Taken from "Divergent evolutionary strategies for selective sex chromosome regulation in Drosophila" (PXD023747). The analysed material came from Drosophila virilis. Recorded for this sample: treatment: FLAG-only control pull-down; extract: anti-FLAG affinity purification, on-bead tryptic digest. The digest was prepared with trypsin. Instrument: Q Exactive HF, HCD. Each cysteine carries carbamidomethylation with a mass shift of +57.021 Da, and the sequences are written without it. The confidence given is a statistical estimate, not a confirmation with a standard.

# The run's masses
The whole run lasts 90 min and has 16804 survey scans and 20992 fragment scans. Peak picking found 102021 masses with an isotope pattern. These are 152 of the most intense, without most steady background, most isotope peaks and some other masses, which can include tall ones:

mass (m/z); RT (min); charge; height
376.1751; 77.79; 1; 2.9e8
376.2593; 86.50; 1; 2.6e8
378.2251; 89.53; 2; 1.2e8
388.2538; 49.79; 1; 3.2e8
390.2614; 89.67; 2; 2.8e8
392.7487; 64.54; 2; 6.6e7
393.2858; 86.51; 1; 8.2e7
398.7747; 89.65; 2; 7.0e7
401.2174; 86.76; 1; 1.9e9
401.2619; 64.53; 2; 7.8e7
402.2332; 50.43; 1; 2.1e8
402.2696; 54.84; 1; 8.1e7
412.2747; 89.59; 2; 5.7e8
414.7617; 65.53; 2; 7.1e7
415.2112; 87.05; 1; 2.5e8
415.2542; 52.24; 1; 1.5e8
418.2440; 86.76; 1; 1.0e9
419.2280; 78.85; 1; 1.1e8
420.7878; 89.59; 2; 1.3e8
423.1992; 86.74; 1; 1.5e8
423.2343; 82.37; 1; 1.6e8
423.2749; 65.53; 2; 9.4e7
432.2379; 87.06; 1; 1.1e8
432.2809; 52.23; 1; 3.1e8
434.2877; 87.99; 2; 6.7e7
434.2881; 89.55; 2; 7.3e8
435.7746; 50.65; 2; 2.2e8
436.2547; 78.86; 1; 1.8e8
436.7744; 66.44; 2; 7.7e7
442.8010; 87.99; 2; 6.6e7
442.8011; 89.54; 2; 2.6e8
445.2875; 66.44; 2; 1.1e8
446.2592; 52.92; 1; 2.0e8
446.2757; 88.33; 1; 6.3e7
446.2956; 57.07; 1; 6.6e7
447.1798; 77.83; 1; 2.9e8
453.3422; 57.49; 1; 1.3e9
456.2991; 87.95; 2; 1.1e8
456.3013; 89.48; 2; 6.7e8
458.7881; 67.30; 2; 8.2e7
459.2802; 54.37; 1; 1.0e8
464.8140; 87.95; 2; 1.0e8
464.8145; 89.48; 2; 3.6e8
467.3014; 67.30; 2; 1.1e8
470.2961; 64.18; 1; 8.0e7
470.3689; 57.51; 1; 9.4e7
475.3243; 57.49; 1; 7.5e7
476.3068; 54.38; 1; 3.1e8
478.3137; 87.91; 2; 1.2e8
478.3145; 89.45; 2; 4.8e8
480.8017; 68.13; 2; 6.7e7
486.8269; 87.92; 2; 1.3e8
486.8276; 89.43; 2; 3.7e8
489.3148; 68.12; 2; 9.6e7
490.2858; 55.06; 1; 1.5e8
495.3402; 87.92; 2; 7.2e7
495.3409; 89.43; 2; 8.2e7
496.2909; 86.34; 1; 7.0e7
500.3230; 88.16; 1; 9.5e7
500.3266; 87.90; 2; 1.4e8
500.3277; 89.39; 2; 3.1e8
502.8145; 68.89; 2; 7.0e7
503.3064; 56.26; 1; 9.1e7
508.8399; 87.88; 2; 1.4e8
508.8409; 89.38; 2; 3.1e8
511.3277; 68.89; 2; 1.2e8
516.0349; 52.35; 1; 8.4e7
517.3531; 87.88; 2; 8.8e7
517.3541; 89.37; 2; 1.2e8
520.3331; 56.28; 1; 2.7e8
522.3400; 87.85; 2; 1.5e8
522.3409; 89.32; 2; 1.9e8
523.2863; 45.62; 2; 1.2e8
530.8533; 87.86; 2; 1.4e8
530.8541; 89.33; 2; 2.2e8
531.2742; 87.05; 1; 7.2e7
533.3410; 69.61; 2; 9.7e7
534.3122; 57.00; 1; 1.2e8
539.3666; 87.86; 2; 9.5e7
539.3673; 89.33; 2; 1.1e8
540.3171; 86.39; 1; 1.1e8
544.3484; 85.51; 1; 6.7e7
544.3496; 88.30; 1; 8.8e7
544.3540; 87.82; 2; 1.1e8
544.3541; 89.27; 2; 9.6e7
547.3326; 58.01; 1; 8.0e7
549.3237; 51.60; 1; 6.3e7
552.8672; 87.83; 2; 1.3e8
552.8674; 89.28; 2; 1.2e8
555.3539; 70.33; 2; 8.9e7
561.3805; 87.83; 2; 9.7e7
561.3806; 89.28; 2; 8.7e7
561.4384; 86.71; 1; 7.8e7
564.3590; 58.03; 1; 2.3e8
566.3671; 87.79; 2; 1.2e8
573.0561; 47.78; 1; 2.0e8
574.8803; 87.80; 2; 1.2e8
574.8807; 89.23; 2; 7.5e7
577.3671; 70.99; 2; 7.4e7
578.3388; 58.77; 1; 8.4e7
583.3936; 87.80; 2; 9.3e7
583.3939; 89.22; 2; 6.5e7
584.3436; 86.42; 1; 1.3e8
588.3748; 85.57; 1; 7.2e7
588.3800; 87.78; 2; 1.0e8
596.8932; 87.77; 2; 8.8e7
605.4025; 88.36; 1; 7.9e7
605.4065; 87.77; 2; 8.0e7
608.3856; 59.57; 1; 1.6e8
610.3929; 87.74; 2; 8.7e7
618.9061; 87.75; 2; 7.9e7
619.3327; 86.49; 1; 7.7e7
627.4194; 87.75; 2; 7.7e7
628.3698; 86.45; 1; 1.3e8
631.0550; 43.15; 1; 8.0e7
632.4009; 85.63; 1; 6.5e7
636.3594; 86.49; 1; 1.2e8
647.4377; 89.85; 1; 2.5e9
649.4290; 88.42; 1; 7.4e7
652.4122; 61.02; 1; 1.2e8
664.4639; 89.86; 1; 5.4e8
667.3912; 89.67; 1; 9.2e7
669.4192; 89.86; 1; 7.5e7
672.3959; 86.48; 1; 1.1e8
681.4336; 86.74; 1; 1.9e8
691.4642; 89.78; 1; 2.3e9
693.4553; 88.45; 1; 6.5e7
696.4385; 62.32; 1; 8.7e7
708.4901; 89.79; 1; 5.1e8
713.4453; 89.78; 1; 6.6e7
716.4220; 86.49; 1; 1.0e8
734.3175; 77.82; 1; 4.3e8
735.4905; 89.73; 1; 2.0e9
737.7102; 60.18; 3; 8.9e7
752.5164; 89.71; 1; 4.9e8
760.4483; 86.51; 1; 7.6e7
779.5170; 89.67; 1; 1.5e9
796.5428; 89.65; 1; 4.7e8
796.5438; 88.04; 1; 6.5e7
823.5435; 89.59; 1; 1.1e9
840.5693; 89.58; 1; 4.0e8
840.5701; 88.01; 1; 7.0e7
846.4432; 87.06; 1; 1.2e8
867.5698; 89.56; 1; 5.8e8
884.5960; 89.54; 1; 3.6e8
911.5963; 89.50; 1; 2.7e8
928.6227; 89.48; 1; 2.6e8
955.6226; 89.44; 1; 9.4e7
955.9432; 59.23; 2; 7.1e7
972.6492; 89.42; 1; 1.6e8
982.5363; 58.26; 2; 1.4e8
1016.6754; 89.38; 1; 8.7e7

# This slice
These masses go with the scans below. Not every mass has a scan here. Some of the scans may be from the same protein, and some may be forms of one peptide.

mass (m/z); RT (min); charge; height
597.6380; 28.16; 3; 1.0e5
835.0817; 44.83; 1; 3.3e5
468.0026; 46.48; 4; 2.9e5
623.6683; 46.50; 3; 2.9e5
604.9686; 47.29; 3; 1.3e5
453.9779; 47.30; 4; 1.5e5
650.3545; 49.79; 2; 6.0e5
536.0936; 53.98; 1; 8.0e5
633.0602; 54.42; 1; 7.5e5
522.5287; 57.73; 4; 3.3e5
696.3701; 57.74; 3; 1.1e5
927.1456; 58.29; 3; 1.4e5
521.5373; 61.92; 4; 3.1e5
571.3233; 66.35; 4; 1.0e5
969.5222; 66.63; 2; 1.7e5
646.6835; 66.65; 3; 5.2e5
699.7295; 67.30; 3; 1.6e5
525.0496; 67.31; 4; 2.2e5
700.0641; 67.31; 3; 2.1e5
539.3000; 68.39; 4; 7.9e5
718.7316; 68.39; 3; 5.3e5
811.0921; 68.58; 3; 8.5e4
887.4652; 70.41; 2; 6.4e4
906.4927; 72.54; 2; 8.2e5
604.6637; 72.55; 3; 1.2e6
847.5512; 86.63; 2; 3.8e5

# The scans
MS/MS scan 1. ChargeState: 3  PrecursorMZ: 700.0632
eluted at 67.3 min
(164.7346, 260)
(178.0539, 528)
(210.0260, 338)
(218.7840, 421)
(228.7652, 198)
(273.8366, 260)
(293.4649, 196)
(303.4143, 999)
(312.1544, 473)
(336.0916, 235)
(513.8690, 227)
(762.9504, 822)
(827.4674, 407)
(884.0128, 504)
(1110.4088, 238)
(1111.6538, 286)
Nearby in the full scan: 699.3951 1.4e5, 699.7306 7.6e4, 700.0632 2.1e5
Call: DTLLEGVSGILEHSLTKKR at M+2 (60%) / anything else (40%)
Matched peaks: 312.1544 b3-18, 762.9504 y14^2, 827.4674 y15^2, 884.0128 y16^2, 1111.6538 y9

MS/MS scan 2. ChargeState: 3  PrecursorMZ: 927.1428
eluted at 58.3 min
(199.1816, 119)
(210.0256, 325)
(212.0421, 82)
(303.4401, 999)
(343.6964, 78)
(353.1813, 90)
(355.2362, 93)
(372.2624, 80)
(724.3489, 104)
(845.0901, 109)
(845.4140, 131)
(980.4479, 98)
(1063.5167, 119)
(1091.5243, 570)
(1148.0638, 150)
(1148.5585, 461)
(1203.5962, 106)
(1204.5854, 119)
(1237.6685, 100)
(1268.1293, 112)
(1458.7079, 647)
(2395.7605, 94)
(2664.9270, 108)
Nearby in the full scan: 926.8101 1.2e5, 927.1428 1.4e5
Call: LLQQLGSQNISHPGTESSNPMNAVVR at M+2 (60%) / anything else (40%)
Matched peaks: 199.1816 a2, 355.2362 b3, 1091.5243 y21^2, 1148.0638 y22^2, 1148.5585 y22^2+i, 1458.7079 y14

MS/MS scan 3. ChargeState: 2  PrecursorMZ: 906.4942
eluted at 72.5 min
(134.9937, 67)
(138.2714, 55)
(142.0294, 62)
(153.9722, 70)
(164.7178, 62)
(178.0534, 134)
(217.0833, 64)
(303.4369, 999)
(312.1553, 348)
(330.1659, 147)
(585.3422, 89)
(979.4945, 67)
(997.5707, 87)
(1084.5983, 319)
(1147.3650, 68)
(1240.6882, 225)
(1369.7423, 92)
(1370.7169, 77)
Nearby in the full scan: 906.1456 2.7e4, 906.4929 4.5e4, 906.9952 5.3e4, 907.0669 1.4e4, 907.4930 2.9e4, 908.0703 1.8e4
Call: DTLLEGVSGILEHSLTK (90%)
Matched peaks: 217.0833 b2, 312.1553 b3-18, 330.1659 b3, 585.3422 y5, 997.5707 y9, 1084.5983 y10, 1240.6882 y12, 1369.7423 y13

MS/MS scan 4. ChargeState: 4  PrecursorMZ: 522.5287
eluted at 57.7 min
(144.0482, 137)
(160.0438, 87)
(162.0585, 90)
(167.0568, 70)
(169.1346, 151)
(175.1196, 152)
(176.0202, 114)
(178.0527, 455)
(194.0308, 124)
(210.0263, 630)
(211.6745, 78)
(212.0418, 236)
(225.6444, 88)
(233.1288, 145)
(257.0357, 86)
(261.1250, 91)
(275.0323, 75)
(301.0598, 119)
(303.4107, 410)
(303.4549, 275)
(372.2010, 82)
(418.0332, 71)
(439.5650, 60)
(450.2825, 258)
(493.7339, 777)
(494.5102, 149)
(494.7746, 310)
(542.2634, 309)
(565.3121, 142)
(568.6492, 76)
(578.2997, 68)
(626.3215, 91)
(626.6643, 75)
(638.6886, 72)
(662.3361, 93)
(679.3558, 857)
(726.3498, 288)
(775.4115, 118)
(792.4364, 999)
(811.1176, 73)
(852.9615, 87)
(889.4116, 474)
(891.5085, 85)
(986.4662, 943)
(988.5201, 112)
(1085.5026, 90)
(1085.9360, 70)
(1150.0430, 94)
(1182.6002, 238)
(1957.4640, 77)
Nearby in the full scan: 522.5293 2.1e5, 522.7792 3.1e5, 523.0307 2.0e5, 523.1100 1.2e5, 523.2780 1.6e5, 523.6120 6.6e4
Call: IPYVRPEEDPVLNDFKR (99%)
Matched peaks: 175.1196 y1, 225.6444 y3^2, 450.2825 y3, 494.7746 y8^2, 565.3121 y4, 626.3215 y15^3, 662.3361 y5-17, 679.3558 y5, 775.4115 y6-17, 792.4364 y6, 891.5085 y7

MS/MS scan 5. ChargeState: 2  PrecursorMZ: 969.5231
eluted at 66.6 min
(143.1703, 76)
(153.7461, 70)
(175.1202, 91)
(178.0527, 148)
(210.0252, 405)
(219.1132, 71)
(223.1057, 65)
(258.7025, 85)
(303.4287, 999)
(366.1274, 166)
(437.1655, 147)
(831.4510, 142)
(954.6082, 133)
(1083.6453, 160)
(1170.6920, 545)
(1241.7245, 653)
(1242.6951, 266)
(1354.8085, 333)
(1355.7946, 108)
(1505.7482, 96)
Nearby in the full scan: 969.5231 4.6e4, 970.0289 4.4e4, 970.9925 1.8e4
Call: SYDAFLASESLIKQIPR (99%)
Matched peaks: 175.1202 y1, 219.1132 internal AF, 223.1057 a2, 366.1274 b3, 437.1655 b4, 954.6082 y8, 1083.6453 y9, 1170.6920 y10, 1241.7245 y11, 1354.8085 y12

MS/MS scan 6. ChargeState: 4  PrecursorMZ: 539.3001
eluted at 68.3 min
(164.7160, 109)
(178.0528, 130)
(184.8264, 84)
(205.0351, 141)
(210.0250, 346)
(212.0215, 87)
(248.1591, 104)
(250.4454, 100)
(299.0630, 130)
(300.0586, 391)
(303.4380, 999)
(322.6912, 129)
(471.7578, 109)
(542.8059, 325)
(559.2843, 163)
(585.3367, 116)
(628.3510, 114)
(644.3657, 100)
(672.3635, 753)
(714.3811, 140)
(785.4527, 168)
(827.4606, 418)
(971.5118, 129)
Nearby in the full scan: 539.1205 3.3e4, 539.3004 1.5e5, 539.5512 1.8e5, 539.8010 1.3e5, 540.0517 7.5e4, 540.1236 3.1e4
Against scan 3, this peptide measures about 342.20 Da heavier. The peaks in common include scan 3's y5. Shifted by that mass: that scan's b2 to 559.2843 (b5 here), b3 to 672.3635 (b6 here).
Call: VSRDTLLEGVSGILEHSLTK (90%)
Matched peaks: 248.1591 y2, 542.8059 y10^2, 559.2843 b5, 585.3367 y5, 672.3635 b6, 714.3811 y6, 785.4527 b7, 827.4606 y7, 971.5118 b9

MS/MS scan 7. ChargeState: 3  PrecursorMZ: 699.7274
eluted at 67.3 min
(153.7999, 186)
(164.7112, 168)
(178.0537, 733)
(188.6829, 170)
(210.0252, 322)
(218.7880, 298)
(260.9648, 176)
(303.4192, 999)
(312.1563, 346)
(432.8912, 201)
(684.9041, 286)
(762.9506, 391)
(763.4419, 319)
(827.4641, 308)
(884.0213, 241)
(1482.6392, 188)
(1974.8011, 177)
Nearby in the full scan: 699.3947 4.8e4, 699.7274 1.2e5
Call: DTLLEGVSGILEHSLTKKR at M+1 (60%) / anything else (40%)
Matched peaks: 312.1563 b3-18, 684.9041 y12^2, 762.9506 y14^2, 827.4641 y15^2, 884.0213 y16^2

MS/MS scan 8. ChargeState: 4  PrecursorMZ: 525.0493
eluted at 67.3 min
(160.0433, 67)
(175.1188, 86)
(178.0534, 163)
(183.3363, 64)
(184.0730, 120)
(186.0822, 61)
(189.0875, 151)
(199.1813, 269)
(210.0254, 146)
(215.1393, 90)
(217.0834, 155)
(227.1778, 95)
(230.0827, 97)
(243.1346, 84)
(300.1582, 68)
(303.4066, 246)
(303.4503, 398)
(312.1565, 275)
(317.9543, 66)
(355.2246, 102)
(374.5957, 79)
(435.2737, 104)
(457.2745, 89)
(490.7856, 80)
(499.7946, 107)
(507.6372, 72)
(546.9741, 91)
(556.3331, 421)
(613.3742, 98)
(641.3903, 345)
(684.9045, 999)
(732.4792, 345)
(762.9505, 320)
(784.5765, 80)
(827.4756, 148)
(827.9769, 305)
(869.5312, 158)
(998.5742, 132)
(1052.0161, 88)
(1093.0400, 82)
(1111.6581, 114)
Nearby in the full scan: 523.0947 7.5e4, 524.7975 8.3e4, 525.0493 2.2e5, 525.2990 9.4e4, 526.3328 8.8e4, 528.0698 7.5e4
Call: DTLLEGVSGILEHSLTKKR at M+1 (99%)
Matched peaks: 175.1188 y1, 189.0875 a2, 199.1813 internal LL-28, 215.1393 internal TL, 217.0834 b2, 227.1778 internal LL, 243.1346 internal LE, 300.1582 internal LEG, 312.1565 b3-18, 435.2737 y7^2, 490.7856 y8-18^2, 499.7946 y8^2, 556.3331 y9^2, 641.3903 y11^2, 684.9045 y12^2, 732.4792 y6, 762.9505 y14^2, 827.4756 y15^2, 827.9769 y15^2+i, 869.5312 y7, 998.5742 y8, 1111.6581 y9

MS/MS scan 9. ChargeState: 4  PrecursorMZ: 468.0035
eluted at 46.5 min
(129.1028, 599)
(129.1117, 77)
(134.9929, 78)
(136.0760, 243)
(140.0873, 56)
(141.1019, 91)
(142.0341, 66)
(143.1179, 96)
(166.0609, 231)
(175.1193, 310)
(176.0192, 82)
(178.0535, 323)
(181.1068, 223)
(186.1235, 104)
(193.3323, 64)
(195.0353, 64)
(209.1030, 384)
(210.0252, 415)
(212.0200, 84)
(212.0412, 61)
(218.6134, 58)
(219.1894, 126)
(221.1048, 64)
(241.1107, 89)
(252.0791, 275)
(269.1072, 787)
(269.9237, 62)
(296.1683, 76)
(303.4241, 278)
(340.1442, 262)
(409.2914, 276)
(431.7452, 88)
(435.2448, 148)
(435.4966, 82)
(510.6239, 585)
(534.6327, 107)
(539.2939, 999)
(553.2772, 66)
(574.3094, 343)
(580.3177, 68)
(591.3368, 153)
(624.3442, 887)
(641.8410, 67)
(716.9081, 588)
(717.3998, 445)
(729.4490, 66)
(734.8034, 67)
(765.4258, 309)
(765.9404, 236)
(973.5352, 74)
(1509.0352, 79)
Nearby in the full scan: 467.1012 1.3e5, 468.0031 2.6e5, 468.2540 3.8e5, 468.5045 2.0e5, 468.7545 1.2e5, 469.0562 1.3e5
Call: MHAPGKGISQSALPYRR (99%)
Matched peaks: 136.0760 Y immonium, 175.1193 y1, 181.1068 internal HA-28, 186.1235 internal GK, 209.1030 internal HA, 241.1107 a2, 269.1072 b2, 296.1683 y4^2, 340.1442 b3, 431.7452 y7^2, 435.2448 y16^4, 435.4966 y16^4+i, 510.6239 y14^3, 539.2939 y9^2, 574.3094 y4-17, 591.3368 y4, 624.3442 y11^2, 716.9081 y13^2, 765.4258 y14^2

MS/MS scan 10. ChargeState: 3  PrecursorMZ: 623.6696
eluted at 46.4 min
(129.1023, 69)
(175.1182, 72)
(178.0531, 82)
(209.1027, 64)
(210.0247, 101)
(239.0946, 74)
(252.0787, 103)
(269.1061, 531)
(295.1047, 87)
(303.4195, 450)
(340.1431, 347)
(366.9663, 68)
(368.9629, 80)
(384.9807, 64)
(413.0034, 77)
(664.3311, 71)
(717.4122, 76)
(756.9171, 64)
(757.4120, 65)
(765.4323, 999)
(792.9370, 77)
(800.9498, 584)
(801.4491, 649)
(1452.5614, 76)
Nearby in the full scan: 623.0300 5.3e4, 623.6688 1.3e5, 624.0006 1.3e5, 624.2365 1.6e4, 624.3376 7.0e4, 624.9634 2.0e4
Same neutral mass as scan 9, in a different charge state and at about the same time. Shared peaks include scan 9's b2, b3, y1 and y14^2.
Call: MHAPGKGISQSALPYRR (60%) / anything else (40%)
Matched peaks: 175.1182 y1, 209.1027 internal HA, 269.1061 b2, 340.1431 b3, 756.9171 y14-17^2, 757.4120 y14-17^2+i, 765.4323 y14^2, 800.9498 y15^2, 801.4491 y15^2+i

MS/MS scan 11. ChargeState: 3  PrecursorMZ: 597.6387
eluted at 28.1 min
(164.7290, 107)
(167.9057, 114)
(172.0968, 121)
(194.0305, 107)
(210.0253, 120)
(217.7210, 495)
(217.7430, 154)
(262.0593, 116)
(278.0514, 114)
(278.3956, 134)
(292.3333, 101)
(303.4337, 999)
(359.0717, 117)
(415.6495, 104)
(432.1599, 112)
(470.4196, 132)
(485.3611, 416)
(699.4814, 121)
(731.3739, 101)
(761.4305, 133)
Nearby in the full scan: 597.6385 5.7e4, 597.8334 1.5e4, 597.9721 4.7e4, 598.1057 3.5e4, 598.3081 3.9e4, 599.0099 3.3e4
Call: no confident match

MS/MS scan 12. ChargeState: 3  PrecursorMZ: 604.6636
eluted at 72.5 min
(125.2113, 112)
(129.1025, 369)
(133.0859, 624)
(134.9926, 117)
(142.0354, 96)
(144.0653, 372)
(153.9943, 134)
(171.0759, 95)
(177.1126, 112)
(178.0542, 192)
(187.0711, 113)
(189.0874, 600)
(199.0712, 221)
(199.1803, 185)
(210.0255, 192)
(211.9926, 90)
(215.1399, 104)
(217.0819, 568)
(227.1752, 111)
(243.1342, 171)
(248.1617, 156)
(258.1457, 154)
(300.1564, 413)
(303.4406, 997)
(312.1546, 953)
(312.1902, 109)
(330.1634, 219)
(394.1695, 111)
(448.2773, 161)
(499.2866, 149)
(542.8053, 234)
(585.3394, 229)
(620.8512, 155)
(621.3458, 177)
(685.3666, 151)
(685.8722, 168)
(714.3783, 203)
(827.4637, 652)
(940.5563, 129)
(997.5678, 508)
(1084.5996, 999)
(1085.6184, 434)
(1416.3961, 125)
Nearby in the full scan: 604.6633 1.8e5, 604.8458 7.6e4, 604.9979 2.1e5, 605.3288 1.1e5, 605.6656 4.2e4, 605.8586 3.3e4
Same neutral mass as scan 3, at another charge and at about the same time. The peaks in common include that scan's b2, b3, y5, y9 and y10.
Call: DTLLEGVSGILEHSLTK (99%)
Matched peaks: 129.1025 y1-18, 187.0711 internal EG, 189.0874 a2, 199.0712 b2-18, 199.1803 internal LL-28, 215.1399 internal TL, 217.0819 b2, 227.1752 internal LL, 243.1342 internal LE, 248.1617 y2, 258.1457 internal SGI, 300.1564 internal LEG, 312.1546 b3-18, 330.1634 b3, 448.2773 y4, 499.2866 y9^2, 542.8053 y10^2, 585.3394 y5, 620.8512 y12^2, 685.3666 y13^2, 685.8722 y13^2+i, 714.3783 y6, 827.4637 y7, 940.5563 y8, 997.5678 y9, 1084.5996 y10

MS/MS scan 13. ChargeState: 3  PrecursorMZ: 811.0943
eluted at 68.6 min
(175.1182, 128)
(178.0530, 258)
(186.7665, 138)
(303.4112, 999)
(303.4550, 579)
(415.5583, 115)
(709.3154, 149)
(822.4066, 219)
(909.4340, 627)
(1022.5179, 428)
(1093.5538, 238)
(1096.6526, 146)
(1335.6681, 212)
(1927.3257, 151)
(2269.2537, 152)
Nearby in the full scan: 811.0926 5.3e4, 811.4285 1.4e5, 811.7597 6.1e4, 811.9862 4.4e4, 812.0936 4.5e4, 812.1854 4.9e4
Call: ASAGKLPLLNMNQALSLEEFER (90%)
Matched peaks: 175.1182 y1, 709.3154 y5, 822.4066 y6, 909.4340 y7, 1022.5179 y8, 1093.5538 y9, 1335.6681 y11

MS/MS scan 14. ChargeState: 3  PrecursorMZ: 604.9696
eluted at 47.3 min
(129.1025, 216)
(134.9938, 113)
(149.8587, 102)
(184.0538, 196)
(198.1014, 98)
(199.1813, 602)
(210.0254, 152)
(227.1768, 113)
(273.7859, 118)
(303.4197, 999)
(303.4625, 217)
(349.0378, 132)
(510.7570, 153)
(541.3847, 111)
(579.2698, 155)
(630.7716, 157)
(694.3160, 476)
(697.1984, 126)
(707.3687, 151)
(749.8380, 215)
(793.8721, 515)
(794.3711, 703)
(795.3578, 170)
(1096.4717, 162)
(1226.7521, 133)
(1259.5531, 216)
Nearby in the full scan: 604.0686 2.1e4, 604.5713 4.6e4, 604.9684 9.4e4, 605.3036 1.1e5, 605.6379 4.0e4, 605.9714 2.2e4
Call: ILAQKYNCDKMICR (90%)
Matched peaks: 199.1813 a2, 227.1768 b2, 579.2698 y4, 694.3160 y10^2, 707.3687 y5, 749.8380 y11-17^2, 793.8721 y12^2, 794.3711 y12^2+i, 1096.4717 y8, 1259.5531 y9

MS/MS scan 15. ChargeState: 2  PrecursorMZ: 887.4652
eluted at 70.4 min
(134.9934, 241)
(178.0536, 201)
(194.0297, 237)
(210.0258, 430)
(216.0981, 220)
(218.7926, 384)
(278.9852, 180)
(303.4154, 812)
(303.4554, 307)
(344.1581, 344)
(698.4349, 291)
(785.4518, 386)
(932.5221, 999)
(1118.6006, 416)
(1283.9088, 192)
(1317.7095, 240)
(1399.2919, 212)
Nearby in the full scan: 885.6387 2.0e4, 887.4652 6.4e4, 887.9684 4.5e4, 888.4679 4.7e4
Call: TNQLAQWFSPELLAR (90%)
Matched peaks: 216.0981 b2, 344.1581 b3, 785.4518 y7, 932.5221 y8, 1118.6006 y9

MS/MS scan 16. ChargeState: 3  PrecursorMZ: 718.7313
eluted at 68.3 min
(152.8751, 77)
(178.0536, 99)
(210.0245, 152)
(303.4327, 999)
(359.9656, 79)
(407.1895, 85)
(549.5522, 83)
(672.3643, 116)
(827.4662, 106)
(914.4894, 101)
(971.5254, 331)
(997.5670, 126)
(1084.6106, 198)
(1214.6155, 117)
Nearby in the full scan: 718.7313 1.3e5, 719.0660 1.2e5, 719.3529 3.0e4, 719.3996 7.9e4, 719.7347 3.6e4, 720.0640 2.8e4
The same neutral mass as scan 6, at another charge and at about the same time. Recurring here: that scan's b6, b9 and y7.
Call: VSRDTLLEGVSGILEHSLTK (90%)
Matched peaks: 672.3643 b6, 827.4662 y7, 914.4894 b8, 971.5254 b9, 997.5670 y9, 1084.6106 y10, 1214.6155 b12

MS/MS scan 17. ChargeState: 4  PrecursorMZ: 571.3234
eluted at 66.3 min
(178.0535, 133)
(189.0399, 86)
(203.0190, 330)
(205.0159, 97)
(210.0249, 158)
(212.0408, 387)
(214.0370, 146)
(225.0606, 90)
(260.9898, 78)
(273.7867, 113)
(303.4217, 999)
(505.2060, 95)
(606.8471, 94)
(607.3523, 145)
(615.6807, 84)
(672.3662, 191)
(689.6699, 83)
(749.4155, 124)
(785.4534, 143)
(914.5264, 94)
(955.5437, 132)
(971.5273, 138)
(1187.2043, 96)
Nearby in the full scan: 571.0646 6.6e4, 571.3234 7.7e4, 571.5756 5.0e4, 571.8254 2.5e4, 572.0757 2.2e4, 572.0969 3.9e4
Relative to scan 16, this peptide measures about 128.09 Da heavier. Recurring here: scan 16's b6 and b9. Shifted by that mass: that scan's y7 to 955.5437 (y8 here).
Call: VSRDTLLEGVSGILEHSLTKK (90%)
Matched peaks: 606.8471 y11^2, 672.3662 b6, 749.4155 y14^2, 785.4534 b7, 955.5437 y8, 971.5273 b9

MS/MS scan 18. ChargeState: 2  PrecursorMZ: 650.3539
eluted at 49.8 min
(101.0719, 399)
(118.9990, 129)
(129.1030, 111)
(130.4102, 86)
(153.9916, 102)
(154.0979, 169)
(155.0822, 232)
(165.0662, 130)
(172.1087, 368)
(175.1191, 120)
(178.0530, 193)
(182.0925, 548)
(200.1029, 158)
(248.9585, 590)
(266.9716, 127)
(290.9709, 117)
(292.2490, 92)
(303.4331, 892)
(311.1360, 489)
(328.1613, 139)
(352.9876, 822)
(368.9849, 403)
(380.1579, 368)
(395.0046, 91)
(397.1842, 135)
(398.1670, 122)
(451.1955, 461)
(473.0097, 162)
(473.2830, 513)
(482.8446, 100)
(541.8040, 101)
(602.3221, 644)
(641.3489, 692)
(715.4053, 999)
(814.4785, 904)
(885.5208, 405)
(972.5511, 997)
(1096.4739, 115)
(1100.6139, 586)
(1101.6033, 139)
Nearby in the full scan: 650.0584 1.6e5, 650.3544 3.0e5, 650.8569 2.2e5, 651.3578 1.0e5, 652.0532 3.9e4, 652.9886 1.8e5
Call: QAQSAVIEGIQR (99%)
Matched peaks: 101.0719 a1, 172.1087 a2, 175.1191 y1, 182.0925 b2-18, 200.1029 b2, 311.1360 b3-17, 328.1613 b3, 397.1842 b4-18, 398.1670 b4-17, 473.2830 y4, 541.8040 y10-18^2, 602.3221 y5, 641.3489 prec-18^2, 715.4053 y6, 814.4785 y7, 885.5208 y8, 972.5511 y9, 1100.6139 y10

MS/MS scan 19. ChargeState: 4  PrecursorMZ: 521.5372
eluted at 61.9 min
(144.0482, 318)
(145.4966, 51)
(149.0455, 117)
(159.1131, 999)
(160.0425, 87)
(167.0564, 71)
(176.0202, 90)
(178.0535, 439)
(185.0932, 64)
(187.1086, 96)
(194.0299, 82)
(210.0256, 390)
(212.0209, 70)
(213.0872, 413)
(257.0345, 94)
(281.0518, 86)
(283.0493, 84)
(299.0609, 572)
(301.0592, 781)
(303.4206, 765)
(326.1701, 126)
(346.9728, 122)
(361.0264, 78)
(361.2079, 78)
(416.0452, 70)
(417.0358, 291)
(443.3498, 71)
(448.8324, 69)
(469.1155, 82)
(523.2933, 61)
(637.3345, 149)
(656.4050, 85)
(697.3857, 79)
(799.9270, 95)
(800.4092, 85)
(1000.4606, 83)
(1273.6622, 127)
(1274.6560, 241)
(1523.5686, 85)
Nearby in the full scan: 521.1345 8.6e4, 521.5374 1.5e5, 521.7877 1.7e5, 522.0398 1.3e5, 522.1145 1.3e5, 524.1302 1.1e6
Call: SVGLKPDIPEDLYHMIKK (60%) / anything else (40%)
Matched peaks: 159.1131 a2, 187.1086 b2, 637.3345 y10^2, 697.3857 b7, 799.9270 y13^2, 1273.6622 y10

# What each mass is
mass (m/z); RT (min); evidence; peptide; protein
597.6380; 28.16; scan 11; not assigned; -
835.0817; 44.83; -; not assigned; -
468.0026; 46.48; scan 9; MHAPGKGISQSALPYRR; Small ribosomal subunit protein uS15 (B4LZU6)
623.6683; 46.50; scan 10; MHAPGKGISQSALPYRR (uncertain); Small ribosomal subunit protein uS15 (B4LZU6), if the peptide is right
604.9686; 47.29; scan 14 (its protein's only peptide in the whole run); ILAQKYNCDKMICR; Ubiquitin-ribosomal protein eL40 fusion protein (B4MDC8) (rests on one peptide)
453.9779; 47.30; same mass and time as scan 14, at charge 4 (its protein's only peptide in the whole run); ILAQKYNCDKMICR; Ubiquitin-ribosomal protein eL40 fusion protein (B4MDC8) (rests on one peptide)
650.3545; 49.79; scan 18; QAQSAVIEGIQR; Uncharacterized protein (B4M5U9)
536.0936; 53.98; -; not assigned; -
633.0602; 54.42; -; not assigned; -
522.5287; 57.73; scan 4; IPYVRPEEDPVLNDFKR; Uncharacterized protein (B4M5U9)
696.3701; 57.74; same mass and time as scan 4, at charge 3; IPYVRPEEDPVLNDFKR; Uncharacterized protein (B4M5U9)
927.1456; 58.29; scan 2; LLQQLGSQNISHPGTESSNPMNAVVR at M+2 (uncertain); Protein cup (B4MEY3), if the peptide is right
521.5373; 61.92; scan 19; SVGLKPDIPEDLYHMIKK (uncertain); Small ribosomal subunit protein uS15 (B4LZU6), if the peptide is right
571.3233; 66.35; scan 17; VSRDTLLEGVSGILEHSLTKK; Large ribosomal subunit protein uL1 (B4LDM3)
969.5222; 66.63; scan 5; SYDAFLASESLIKQIPR; Large ribosomal subunit protein uL1 (B4LDM3)
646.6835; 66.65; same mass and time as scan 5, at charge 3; SYDAFLASESLIKQIPR; Large ribosomal subunit protein uL1 (B4LDM3)
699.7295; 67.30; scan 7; DTLLEGVSGILEHSLTKKR at M+1 (uncertain); Large ribosomal subunit protein uL1 (B4LDM3), if the peptide is right
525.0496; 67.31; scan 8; DTLLEGVSGILEHSLTKKR at M+1; Large ribosomal subunit protein uL1 (B4LDM3)
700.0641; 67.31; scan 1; DTLLEGVSGILEHSLTKKR at M+2 (uncertain); Large ribosomal subunit protein uL1 (B4LDM3), if the peptide is right
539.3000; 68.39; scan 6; VSRDTLLEGVSGILEHSLTK; Large ribosomal subunit protein uL1 (B4LDM3)
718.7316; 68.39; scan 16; VSRDTLLEGVSGILEHSLTK; Large ribosomal subunit protein uL1 (B4LDM3)
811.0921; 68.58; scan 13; ASAGKLPLLNMNQALSLEEFER; Protein cup (B4MEY3)
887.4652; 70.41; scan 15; TNQLAQWFSPELLAR; Protein cup (B4MEY3)
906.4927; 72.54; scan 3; DTLLEGVSGILEHSLTK; Large ribosomal subunit protein uL1 (B4LDM3)
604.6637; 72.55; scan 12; DTLLEGVSGILEHSLTK; Large ribosomal subunit protein uL1 (B4LDM3)
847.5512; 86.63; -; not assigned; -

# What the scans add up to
- Scans 3, 5, 6, 8, 12, 16 and 17: 5 peptides of Large ribosomal subunit protein uL1 (Dvir\GJ11814, B4LDM3). These scans cover residues 5-26 and 106-122 of its 217 residues. Scans 1 and 7 may belong here too.
- Scans 4 and 18: 2 peptides of Uncharacterized protein (Dvir\GJ10510, B4M5U9). These scans cover residues 104-120 and 127-138 of its 307 residues.
- Scans 13 and 15: 2 peptides of Protein cup (Dvir\GJ21113, B4MEY3). These scans cover residues 1060-1096 of its 1107 residues. Scan 2 may belong here too.